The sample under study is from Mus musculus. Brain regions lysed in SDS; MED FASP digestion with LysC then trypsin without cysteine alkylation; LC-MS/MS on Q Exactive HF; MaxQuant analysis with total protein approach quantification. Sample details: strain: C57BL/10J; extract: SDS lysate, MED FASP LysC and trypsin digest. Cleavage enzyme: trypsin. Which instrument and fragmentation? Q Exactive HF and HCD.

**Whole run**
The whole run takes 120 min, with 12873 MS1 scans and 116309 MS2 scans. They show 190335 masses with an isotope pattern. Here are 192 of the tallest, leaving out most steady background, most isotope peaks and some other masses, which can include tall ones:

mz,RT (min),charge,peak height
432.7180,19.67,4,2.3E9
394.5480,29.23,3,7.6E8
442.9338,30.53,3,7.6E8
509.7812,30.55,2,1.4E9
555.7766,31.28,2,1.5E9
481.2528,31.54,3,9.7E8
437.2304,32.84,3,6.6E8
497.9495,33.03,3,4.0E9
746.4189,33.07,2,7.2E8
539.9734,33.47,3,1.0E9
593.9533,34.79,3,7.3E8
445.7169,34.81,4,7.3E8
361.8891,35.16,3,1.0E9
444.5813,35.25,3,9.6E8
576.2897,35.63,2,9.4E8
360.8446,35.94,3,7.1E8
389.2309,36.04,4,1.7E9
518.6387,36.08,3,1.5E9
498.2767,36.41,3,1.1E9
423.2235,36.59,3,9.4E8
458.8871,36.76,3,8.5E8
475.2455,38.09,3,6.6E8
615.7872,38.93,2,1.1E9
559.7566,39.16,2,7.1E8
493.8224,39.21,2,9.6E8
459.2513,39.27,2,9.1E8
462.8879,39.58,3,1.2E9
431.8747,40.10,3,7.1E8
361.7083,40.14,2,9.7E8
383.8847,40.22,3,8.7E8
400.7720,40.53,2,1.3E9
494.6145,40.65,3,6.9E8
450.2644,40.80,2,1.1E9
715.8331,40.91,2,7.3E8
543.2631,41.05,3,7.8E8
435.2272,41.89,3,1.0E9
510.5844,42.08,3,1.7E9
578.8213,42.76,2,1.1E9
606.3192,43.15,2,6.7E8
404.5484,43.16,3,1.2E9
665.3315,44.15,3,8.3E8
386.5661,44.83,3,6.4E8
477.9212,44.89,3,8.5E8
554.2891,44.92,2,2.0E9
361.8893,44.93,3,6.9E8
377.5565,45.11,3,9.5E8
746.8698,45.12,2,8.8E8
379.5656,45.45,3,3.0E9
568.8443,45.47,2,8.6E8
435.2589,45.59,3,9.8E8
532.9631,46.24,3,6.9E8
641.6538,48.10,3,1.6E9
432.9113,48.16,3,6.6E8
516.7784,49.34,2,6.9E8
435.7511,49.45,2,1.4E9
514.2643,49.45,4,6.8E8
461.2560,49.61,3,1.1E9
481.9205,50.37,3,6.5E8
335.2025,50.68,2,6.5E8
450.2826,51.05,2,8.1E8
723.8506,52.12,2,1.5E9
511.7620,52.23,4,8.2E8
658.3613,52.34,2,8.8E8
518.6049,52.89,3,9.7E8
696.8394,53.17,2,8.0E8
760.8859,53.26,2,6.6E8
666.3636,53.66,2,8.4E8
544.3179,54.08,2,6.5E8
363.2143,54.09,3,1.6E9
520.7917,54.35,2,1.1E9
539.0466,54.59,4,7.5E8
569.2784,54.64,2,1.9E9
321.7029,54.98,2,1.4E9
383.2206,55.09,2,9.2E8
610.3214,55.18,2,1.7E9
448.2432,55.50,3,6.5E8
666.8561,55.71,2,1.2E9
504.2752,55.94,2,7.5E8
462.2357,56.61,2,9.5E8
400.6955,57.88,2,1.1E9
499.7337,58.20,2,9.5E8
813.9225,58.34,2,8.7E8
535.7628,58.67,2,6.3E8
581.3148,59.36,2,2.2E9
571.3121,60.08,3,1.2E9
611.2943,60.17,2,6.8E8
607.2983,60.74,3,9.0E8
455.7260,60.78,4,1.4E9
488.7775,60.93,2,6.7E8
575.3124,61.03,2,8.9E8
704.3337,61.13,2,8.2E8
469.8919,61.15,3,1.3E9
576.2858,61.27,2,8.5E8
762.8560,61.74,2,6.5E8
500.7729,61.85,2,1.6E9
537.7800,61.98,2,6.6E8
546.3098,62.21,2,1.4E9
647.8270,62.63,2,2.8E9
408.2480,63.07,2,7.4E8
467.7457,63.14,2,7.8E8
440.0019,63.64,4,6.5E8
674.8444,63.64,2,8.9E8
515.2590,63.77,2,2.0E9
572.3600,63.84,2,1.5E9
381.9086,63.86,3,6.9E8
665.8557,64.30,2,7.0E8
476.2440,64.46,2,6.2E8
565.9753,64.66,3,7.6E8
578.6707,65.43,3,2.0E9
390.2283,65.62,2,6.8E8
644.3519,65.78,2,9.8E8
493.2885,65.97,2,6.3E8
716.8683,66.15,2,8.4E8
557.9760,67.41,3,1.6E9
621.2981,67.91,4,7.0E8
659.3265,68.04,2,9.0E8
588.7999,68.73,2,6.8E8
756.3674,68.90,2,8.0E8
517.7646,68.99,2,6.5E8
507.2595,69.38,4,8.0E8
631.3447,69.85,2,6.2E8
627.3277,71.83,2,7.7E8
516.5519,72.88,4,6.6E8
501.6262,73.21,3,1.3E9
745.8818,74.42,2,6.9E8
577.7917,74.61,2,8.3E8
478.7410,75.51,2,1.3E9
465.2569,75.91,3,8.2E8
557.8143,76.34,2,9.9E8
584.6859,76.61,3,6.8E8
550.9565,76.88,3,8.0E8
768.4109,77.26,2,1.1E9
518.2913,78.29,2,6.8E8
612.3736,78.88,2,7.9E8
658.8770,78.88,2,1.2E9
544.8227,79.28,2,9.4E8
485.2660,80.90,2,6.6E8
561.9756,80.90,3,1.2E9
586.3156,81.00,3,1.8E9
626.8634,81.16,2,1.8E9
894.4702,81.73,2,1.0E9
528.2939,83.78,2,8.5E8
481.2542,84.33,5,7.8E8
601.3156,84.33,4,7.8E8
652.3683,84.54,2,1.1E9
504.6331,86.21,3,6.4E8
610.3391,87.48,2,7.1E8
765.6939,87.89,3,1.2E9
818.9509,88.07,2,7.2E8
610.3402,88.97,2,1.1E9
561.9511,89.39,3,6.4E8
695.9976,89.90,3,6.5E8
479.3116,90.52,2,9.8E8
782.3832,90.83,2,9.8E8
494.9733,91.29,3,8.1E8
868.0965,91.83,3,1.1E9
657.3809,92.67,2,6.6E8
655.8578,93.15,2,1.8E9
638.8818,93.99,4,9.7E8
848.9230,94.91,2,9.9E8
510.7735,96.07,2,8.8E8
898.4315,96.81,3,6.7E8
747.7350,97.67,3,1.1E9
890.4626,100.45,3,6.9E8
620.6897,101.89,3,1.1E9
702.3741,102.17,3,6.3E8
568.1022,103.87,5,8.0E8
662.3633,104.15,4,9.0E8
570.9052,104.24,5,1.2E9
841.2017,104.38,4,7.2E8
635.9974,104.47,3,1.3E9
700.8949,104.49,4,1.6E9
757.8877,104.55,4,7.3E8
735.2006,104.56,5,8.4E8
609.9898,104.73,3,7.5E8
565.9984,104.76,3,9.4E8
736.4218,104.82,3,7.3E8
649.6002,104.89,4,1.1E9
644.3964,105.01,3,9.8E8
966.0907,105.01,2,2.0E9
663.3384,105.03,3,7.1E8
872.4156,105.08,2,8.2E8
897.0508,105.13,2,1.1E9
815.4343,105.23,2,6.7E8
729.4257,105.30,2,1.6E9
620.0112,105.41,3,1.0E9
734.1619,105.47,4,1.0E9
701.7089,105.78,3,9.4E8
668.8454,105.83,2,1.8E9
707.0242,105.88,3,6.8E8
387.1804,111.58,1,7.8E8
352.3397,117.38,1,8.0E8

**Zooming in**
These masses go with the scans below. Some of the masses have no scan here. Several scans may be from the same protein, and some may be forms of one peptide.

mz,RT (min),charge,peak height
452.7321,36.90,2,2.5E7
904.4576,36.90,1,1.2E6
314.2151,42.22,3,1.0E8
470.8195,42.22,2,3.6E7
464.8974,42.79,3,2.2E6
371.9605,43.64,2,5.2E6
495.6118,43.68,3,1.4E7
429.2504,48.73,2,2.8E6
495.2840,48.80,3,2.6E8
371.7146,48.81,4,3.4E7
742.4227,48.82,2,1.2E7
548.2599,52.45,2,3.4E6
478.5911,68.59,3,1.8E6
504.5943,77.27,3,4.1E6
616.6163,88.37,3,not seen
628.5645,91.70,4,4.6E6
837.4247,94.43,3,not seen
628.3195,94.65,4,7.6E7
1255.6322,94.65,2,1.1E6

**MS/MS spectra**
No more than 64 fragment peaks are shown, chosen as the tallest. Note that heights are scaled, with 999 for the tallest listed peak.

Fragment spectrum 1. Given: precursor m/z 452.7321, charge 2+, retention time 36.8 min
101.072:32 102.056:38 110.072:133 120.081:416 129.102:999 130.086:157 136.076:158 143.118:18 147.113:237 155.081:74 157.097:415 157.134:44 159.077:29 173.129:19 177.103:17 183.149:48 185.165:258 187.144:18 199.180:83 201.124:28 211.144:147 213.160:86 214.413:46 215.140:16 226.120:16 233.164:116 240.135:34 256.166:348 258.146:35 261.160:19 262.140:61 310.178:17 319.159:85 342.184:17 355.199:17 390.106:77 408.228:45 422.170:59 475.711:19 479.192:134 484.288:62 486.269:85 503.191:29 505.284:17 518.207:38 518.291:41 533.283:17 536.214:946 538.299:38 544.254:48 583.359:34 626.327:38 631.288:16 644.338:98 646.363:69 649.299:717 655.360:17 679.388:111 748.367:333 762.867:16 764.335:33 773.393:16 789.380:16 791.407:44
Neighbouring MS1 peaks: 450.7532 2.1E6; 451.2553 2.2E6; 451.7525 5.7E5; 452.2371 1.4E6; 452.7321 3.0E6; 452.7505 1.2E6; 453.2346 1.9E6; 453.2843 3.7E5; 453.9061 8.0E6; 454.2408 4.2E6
Top candidate: GVVLGGCGDK
How sure: 99%
Assigned peaks:
mz,ion
129.102,a2
536.214,y6
649.299,y7
157.097,b2
256.166,b3
748.367,y8
185.165,internal VL-CO
147.113,y1
130.086,y1-NH3
479.192,y5
213.160,internal VL
319.159,y3
262.140,y2
422.170,y4
518.207,y6-H2O
631.288,y7-H2O

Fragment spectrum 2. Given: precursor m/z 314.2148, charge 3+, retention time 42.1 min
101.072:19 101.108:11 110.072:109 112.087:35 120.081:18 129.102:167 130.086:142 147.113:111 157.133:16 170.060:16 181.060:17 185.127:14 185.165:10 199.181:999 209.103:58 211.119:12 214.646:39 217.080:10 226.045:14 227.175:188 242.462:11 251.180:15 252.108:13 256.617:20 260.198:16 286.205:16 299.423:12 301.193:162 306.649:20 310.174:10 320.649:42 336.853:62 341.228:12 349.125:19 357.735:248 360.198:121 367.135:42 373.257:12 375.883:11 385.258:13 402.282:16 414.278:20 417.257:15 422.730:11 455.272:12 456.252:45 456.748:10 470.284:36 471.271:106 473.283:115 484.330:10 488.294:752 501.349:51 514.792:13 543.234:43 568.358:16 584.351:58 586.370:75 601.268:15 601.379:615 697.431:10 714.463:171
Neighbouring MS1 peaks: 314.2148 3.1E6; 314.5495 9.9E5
Top candidate: LILIARNK
How sure: 99%
Assigned peaks:
mz,ion
199.181,a2
488.294,y4
601.379,y5
357.735,y6^2
227.175,b2
714.463,y6
129.102,y1-H2O
301.193,y5^2
130.086,y1-NH3
147.113,y1
471.271,y4-NH3
584.351,y5-NH3
470.284,y4-H2O
112.087,immonium R-NH3
414.278,y7^2
157.133,internal IA-CO
417.257,y3
185.127,internal IA
455.272,internal IARN
341.228,internal IAR
101.108,immonium K
697.431,y6-NH3

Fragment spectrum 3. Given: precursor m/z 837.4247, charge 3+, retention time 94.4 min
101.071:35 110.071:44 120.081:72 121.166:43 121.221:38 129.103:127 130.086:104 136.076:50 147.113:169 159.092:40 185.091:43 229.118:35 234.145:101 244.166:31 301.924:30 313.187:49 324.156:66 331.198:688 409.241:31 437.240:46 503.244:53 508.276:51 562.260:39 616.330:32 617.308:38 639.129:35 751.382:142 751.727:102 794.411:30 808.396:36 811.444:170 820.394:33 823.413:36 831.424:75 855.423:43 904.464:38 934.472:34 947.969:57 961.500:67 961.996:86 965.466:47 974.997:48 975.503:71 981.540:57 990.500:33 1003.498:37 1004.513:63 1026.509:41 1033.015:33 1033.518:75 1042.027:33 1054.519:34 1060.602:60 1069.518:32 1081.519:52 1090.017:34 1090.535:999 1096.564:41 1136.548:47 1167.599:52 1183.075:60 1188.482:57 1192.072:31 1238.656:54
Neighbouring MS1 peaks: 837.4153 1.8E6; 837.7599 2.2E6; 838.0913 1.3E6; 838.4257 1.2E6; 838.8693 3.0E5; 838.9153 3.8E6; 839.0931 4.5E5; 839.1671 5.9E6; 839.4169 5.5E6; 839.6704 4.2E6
Top candidate: EEFRPSAPYRIFNTWLGDPSK
How sure: 90%
Assigned peaks:
mz,ion
1090.535,b18^2
331.198,y3
147.113,y1
129.103,y1-H2O
130.086,y1-NH3
234.145,y2
1033.518,b17^2 13C
831.424,prec-H2O^3
120.081,immonium F
975.503,y17^2 13C
1004.513,b16^2
947.969,b15^2
503.244,y5
1081.519,b18-H2O^2
136.076,immonium Y
313.187,y3-H2O
974.997,y17^2
185.091,internal PS
159.092,immonium W
562.260,b4
617.308,b10^2
1033.015,b17^2
616.330,y6
794.411,y20^3

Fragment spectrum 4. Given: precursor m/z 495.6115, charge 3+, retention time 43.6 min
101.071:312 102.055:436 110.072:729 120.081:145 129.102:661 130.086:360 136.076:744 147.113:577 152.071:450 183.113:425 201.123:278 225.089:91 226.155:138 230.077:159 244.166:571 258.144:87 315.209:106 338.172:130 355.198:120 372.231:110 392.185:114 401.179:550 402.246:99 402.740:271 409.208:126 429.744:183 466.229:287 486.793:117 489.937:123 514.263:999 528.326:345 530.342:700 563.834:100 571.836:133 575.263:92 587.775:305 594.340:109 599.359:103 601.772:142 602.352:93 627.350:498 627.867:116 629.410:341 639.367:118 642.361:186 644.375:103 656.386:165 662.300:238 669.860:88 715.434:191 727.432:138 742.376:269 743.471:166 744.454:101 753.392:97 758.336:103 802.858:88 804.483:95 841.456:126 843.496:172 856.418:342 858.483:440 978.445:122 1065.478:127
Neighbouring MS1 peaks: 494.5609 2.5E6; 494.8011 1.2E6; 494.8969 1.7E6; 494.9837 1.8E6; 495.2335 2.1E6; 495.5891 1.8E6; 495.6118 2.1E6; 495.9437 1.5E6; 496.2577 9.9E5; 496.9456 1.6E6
Top candidate: REDLLN(deam)NVARVGK
How sure: 98%
Assigned peaks:
mz,ion
514.263,b4
530.342,y5
129.102,y1-H2O
147.113,y1
401.179,b3
627.350,b5
858.483,y8
102.055,immonium E
130.086,y1-NH3
856.418,b7
629.410,y6
742.376,b6
429.744,y8^2
841.456,y8-NH3
489.937,prec-NH3^3
372.231,y7^2
315.209,y6^2
669.860,b12^2

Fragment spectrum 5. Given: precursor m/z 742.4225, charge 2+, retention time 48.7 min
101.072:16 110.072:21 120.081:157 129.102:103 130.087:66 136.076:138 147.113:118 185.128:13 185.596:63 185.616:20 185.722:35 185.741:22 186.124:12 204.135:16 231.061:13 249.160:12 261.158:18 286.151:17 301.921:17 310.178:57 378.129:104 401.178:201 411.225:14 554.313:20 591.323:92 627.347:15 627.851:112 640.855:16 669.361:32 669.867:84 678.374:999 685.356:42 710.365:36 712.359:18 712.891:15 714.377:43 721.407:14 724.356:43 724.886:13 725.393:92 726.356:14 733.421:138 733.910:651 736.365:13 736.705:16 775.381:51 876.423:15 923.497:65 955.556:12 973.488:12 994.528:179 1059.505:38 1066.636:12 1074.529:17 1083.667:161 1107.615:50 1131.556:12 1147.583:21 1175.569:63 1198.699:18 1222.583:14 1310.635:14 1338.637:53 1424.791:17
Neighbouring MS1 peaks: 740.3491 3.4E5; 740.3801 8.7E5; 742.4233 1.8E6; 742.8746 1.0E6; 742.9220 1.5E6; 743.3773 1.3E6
Compared with scan 4, this peptide measures about 0.98 Da lighter. Recurring here: that scan's b3, b5 and y1. Moved by the same mass, divided by the ion's charge: scan 4's b12^2 to 669.361.
Top candidate: REDLLNNVARVGK
How sure: 99%
Assigned peaks:
mz,ion
733.910,prec-NH3^2
401.178,b3
1083.667,y10
733.421,prec-H2O^2
147.113,y1
129.102,y1-H2O
591.323,b10^2
130.087,y1-NH3
724.356,b6-NH3
669.361,b12^2
1198.699,y11
286.151,b2
640.855,b11^2
204.135,y2
627.347,b5
1066.636,y10-NH3
186.124,y2-H2O

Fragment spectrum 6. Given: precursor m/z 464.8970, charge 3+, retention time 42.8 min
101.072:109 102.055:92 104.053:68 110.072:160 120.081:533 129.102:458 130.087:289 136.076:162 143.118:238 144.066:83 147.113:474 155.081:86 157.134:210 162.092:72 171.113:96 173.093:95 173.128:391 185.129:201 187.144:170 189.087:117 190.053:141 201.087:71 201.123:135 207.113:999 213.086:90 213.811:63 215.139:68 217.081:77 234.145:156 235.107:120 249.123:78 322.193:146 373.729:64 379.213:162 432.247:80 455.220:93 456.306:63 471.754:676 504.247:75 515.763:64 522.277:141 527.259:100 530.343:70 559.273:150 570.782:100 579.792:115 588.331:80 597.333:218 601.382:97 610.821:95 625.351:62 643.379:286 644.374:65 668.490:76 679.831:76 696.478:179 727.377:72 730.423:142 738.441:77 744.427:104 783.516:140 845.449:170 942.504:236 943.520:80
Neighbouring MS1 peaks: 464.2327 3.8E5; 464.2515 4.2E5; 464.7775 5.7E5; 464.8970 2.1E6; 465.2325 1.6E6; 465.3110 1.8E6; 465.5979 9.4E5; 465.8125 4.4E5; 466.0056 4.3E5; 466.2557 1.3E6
Top candidate: SFDTPDEAIRNK
How sure: 99%
Assigned peaks:
mz,ion
207.113,a2
471.754,y8^2
120.081,immonium F
147.113,y1
129.102,y1-H2O
130.087,y1-NH3
942.504,y8
845.449,y7
730.423,y6
522.277,y9^2
235.107,b2
579.792,y10^2
570.782,y10-H2O^2
601.382,y5
102.055,immonium E
530.343,y4

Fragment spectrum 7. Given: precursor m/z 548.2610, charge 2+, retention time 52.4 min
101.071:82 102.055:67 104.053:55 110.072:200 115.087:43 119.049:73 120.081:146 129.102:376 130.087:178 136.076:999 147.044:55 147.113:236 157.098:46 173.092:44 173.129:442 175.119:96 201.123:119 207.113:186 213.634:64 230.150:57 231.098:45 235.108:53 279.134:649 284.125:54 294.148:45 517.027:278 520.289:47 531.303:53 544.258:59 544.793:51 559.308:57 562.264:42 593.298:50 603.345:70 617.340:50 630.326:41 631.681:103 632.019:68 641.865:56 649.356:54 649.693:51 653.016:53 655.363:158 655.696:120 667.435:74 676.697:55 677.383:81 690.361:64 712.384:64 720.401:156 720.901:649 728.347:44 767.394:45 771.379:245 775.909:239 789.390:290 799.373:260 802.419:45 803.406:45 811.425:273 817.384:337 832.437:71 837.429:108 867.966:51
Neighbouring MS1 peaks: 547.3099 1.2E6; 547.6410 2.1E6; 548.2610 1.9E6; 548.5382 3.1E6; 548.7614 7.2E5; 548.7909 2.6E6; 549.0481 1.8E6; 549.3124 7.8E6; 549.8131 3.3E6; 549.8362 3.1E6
Top candidate: EEFRPSAPY
How sure: 98%
Assigned peaks:
mz,ion
136.076,immonium Y
279.134,y2
817.384,b7
789.390,a7
799.373,b7-H2O
120.081,immonium F
837.429,y7
102.055,a1
690.361,y6
544.258,b4-H2O
231.098,a2
728.347,b6-H2O
562.264,b4

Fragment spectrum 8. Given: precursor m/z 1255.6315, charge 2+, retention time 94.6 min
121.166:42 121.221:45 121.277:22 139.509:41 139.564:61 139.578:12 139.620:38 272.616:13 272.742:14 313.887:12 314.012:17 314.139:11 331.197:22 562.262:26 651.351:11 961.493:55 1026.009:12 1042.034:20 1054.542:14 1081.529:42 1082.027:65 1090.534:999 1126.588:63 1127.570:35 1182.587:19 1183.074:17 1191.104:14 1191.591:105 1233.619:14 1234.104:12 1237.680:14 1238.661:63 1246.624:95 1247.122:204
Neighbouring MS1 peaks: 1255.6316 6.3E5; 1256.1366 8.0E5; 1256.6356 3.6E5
The same neutral mass as scan 3, in a different charge state and at about the same time. Shared peaks include that scan's b4, b18^2 and y3.
Top candidate: EEFRPSAPYRIFNTWLGDPSK
How sure: 90%
Assigned peaks:
mz,ion
1090.534,b18^2
1247.122,prec-NH3^2
1246.624,prec-H2O^2
1082.027,b18-NH3^2
1126.588,y19^2
1081.529,b18-H2O^2
562.262,b4
331.197,y3
1182.587,b20^2
1233.619,b10
1191.104,y20^2

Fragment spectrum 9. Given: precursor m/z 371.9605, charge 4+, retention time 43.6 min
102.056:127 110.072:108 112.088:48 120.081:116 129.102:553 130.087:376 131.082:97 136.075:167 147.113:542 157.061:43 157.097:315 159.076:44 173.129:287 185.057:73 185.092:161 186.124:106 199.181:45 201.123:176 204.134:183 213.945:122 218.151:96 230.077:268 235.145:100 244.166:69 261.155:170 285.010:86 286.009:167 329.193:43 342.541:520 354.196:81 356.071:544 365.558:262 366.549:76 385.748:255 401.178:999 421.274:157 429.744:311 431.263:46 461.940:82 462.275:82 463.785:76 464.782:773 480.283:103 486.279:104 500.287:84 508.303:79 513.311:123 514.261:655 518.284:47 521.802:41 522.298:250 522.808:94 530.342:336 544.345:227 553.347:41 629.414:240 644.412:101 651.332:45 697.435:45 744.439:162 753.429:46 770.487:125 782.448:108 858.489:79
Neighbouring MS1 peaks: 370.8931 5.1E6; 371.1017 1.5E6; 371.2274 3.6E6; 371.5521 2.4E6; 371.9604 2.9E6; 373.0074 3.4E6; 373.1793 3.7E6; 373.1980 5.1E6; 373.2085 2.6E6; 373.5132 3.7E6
Same neutral mass as scan 4, at another charge and at about the same time. A modification may sit on another residue here, which would move the fragments between the two sites. The peaks in common include scan 4's b3, b4, y1, y5, y6, y8 and y8^2.
Top candidate: REDLLNN(deam)VARVGK
How sure: 90%
Lower-ranked matches: REDLLN(deam)NVARVGK (confidence 10%)
Assigned peaks for the first candidate:
mz,ion
401.178,b3
514.261,b4
129.102,y1-H2O
147.113,y1
130.087,y1-NH3
530.342,y5
429.744,y8^2
629.414,y6
204.134,y2
744.439,y7
102.056,immonium E
513.311,y5-NH3
186.124,y2-H2O
486.279,y9^2
858.489,y8
112.088,immonium R-NH3

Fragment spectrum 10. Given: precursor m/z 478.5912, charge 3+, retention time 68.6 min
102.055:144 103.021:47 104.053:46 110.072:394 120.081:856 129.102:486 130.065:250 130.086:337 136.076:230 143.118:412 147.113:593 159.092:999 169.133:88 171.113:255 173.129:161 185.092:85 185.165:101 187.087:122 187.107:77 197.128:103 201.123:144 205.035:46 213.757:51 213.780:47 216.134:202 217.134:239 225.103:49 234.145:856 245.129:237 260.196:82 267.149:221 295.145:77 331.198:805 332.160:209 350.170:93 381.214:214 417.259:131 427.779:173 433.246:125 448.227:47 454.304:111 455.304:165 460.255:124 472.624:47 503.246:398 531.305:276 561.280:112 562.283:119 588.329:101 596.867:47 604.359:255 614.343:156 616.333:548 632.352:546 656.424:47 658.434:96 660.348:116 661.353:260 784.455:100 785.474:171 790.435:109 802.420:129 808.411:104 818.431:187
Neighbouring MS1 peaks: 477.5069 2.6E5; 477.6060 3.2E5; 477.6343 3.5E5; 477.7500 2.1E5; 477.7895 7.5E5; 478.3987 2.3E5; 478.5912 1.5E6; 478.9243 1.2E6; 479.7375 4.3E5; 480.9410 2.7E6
Relative to scan 3, the neutral mass is about 1076.50 Da lighter. Recurring here: that scan's y1, y2, y3, y5 and y6.
Top candidate: RIFNTWLGDPSK
How sure: 99%
Assigned peaks:
mz,ion
159.092,immonium W
120.081,immonium F
234.145,y2
331.198,y3
147.113,y1
616.333,y6
632.352,b5
129.102,y1-H2O
143.118,internal LG-CO
503.246,y5
130.086,y1-NH3
531.305,b4
171.113,internal LG
604.359,a5
216.134,y2-H2O
818.431,b6
614.343,b5-H2O
417.259,b3
790.435,a6
185.092,internal PS

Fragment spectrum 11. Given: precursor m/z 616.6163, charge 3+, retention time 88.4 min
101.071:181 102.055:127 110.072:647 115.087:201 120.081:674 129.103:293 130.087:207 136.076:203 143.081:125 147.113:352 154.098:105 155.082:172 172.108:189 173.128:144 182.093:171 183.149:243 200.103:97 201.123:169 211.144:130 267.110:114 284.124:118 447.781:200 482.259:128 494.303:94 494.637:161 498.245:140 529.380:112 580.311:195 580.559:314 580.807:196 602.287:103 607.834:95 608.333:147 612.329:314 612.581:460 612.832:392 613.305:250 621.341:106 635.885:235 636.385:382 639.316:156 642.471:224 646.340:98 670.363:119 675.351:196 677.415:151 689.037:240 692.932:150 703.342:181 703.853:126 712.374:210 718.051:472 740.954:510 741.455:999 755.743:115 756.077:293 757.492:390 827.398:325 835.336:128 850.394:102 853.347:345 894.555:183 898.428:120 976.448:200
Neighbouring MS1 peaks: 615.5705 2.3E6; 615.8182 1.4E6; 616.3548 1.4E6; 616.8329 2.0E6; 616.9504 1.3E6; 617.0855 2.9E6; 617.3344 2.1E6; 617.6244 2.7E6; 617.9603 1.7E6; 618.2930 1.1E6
Top candidate: EHWGLDDPADVMTFSK
How sure: 99%
Assigned peaks:
mz,ion
120.081,immonium F
110.072,immonium H
147.113,y1
853.347,b7
827.398,y7
129.103,y1-H2O
613.305,y5
712.374,y6
130.087,y1-NH3
498.245,y9^2
835.336,b7-H2O
482.259,y4
102.055,a1
898.428,y8
284.124,internal DPA
267.110,b2

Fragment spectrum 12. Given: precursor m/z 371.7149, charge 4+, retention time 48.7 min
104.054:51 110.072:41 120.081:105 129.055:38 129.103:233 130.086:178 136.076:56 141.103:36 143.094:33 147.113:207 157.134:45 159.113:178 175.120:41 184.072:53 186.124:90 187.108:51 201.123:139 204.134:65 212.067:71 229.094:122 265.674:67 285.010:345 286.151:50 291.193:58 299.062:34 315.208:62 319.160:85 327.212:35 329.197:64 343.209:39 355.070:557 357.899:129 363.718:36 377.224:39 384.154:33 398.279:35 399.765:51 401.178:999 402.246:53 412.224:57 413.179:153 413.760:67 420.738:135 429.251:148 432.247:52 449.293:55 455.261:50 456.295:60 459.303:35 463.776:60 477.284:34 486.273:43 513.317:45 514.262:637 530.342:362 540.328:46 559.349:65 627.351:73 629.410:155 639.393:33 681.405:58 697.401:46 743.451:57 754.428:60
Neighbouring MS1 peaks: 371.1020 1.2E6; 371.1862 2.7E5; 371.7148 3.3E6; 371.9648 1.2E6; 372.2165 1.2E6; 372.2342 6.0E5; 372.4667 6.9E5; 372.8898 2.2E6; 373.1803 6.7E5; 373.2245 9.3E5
The same neutral mass as scan 5, in a different charge state and at about the same time. Shared peaks include that scan's b2, b3, b5, y1 and y2.
Top candidate: REDLLNNVARVGK
How sure: 99%
Assigned peaks:
mz,ion
401.178,b3
514.262,b4
530.342,y5
129.103,y1-H2O
147.113,y1
130.086,y1-NH3
629.410,y6
429.251,y8^2
420.738,y8-NH3^2
229.094,internal NN
186.124,y2-H2O
627.351,b5
265.674,y5^2
204.134,y2
315.208,y6^2
743.451,y7
187.108,y2-NH3
455.261,internal LLNN
286.151,b2
513.317,y5-NH3
363.718,y7-NH3^2
327.212,internal VAR
459.303,y4
477.284,y9-NH3^2
384.154,b3-NH3

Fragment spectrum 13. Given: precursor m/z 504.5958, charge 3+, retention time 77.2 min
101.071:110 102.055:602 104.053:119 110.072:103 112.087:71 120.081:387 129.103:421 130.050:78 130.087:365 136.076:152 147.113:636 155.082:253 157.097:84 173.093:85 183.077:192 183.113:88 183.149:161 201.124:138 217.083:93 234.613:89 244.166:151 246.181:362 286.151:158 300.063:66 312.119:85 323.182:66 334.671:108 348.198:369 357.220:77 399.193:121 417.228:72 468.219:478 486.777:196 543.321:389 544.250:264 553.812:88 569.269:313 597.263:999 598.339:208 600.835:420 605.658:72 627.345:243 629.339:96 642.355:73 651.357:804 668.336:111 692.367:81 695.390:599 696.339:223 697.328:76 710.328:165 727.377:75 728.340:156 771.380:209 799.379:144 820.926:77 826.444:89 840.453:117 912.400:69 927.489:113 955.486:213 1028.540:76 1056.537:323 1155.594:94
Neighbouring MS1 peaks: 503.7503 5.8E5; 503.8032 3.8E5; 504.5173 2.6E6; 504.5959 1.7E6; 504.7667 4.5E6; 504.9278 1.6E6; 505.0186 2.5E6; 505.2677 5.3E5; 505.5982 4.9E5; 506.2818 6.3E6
Top candidate: EEFRPSAPYRIF
How sure: 80%
Lower-ranked matches: anything else (confidence 20%)
Assigned peaks:
mz,ion
102.055,a1
695.390,y5
120.081,immonium F
348.198,y5^2
544.250,b4-H2O
627.345,y10^2
598.339,y4
728.340,b6-H2O
136.076,immonium Y
799.379,b7-H2O
553.812,y9^2
417.228,internal PYR
112.087,immonium R-NH3

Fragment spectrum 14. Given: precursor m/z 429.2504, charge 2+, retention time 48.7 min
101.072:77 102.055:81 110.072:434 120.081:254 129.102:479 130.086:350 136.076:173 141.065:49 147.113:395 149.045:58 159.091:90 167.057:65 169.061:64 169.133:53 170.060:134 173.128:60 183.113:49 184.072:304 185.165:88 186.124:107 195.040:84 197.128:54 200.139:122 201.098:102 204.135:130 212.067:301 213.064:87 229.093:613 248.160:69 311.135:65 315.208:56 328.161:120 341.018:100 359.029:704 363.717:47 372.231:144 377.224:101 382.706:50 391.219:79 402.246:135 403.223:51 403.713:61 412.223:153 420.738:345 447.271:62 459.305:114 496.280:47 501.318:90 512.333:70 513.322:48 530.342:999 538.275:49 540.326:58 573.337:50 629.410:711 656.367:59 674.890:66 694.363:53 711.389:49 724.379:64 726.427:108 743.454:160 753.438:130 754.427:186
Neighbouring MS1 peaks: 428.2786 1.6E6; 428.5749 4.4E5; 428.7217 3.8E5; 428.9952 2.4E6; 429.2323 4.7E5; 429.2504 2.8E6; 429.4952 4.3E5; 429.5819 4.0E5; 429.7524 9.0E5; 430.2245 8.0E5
Against scan 12, the neutral mass is about 626.34 Da lighter. The peaks in common include that scan's y1, y2, y4, y5, y6, y6^2 and y7.
Top candidate: NNVARVGK
How sure: 99%
Assigned peaks:
mz,ion
530.342,y5
629.410,y6
229.093,b2
129.102,y1-H2O
147.113,y1
130.086,y1-NH3
420.738,prec-NH3^2
212.067,b2-NH3
743.454,y7
372.231,y7^2
204.135,y2
328.161,b3
459.305,y4
726.427,y7-NH3
186.124,y2-H2O
201.098,a2
311.135,b3-NH3
315.208,y6^2
694.363,b7-NH3
711.389,b7
538.275,b5-NH3
363.717,y7-NH3^2

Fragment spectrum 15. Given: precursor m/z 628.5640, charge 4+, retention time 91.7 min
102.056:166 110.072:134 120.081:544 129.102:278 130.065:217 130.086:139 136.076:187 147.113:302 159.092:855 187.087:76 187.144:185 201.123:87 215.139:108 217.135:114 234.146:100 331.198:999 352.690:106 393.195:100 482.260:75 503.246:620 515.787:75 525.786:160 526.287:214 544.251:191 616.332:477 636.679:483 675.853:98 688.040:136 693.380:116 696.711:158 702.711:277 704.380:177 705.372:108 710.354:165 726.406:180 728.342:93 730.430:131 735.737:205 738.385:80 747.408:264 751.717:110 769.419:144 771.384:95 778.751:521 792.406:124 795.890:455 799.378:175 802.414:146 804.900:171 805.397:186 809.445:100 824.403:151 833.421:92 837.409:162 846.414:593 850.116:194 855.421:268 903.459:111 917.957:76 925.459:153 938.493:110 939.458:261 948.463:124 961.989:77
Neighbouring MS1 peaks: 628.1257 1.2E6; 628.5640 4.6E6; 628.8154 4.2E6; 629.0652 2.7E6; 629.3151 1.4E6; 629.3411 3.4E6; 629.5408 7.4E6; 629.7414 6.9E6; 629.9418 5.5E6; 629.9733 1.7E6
Relative to scan 3, this peptide measures about 0.97 Da heavier. The peaks in common include that scan's y1, y2, y3, y5 and y6. Moved by the same mass, divided by the ion's charge: that scan's b15^2 to 948.463.
Top candidate: EEFRPSAPYRIFN(deam)TWLGDPSK
How sure: 80%
Lower-ranked matches: anything else (confidence 20%)
Assigned peaks:
mz,ion
331.198,y3
159.092,immonium W
503.246,y5
846.414,b14-H2O^2
120.081,immonium F
616.332,y6
795.890,b13-H2O^2
147.113,y1
129.102,y1-H2O
702.711,y18^3
855.421,b14^2
939.458,b15-H2O^2
544.251,b4-H2O
136.076,immonium Y
805.397,b13^2 13C
799.378,b7-H2O
804.900,b13^2
102.056,a1
802.414,y7
130.086,y1-NH3
792.406,internal PYRIFN(deam)
948.463,b15^2
903.459,y8
751.717,y19^3
234.146,y2
393.195,y7-NH3^2
728.342,b6-H2O
738.385,b12-H2O^2
917.957,y16-H2O^2

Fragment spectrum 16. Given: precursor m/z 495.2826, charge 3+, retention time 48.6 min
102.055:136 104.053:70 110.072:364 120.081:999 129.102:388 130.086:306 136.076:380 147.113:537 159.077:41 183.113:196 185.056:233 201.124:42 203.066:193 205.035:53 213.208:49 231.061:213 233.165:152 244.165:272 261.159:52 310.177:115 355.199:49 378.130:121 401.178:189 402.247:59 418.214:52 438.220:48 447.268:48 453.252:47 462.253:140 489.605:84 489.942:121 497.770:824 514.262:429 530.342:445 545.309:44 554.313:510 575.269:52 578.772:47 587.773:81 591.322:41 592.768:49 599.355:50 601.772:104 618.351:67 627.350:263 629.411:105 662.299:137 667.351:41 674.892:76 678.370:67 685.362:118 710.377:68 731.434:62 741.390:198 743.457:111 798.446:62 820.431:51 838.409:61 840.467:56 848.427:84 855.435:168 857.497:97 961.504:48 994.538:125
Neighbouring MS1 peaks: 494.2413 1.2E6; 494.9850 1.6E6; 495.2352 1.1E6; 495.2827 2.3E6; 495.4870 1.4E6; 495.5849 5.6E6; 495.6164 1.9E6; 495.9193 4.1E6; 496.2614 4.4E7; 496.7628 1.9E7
The same neutral mass as scan 5, at another charge and at about the same time. The peaks in common include scan 5's b3, b5, b10^2 and y1.
Top candidate: REDLLNNVARVGK
How sure: 99%
Assigned peaks:
mz,ion
147.113,y1
530.342,y5
514.262,b4
129.102,y1-H2O
130.086,y1-NH3
627.350,b5
741.390,b6
401.178,b3
855.435,b7
102.055,immonium E
489.942,prec-NH3^3 13C
743.457,y7
629.411,y6
857.497,y8
489.605,prec-NH3^3
838.409,b7-NH3
840.467,y8-NH3
599.355,a5
591.322,b10^2

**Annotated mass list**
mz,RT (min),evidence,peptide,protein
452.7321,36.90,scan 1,GVVLGGCGDK,Abat
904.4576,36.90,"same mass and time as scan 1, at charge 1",GVVLGGCGDK,Abat
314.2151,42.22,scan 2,LILIARNK,Abat
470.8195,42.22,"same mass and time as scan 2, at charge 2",LILIARNK,Abat
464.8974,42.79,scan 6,SFDTPDEAIRNK,Abat
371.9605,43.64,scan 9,REDLLNN(deam)VARVGK (site uncertain),Abat
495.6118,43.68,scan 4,REDLLN(deam)NVARVGK,Abat
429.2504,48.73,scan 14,NNVARVGK,Abat
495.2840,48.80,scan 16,REDLLNNVARVGK,Abat
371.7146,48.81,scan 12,REDLLNNVARVGK,Abat
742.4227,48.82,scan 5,REDLLNNVARVGK,Abat
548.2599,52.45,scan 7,EEFRPSAPY,Abat
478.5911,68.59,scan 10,RIFNTWLGDPSK,Abat
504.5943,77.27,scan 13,EEFRPSAPYRIF (uncertain),"Abat, if the peptide is right"
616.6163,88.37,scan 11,EHWGLDDPADVMTFSK,Abat
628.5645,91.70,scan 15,EEFRPSAPYRIFN(deam)TWLGDPSK (uncertain),"Abat, if the peptide is right"
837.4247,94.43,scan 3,EEFRPSAPYRIFNTWLGDPSK,Abat
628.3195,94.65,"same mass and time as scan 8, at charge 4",EEFRPSAPYRIFNTWLGDPSK,Abat
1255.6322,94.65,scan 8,EEFRPSAPYRIFNTWLGDPSK,Abat

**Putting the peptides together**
- Scans 1, 2, 3, 4, 5, 6, 7, 8, 9, 10, 11, 12, 14 and 16: 9 peptides of 4-aminobutyrate aminotransferase, mitochondrial (Abat, P61922). These scans cover residues 342-357, 368-388, 401-413 and 441-470 of its 500 residues. Scans 13 and 15 may belong here too.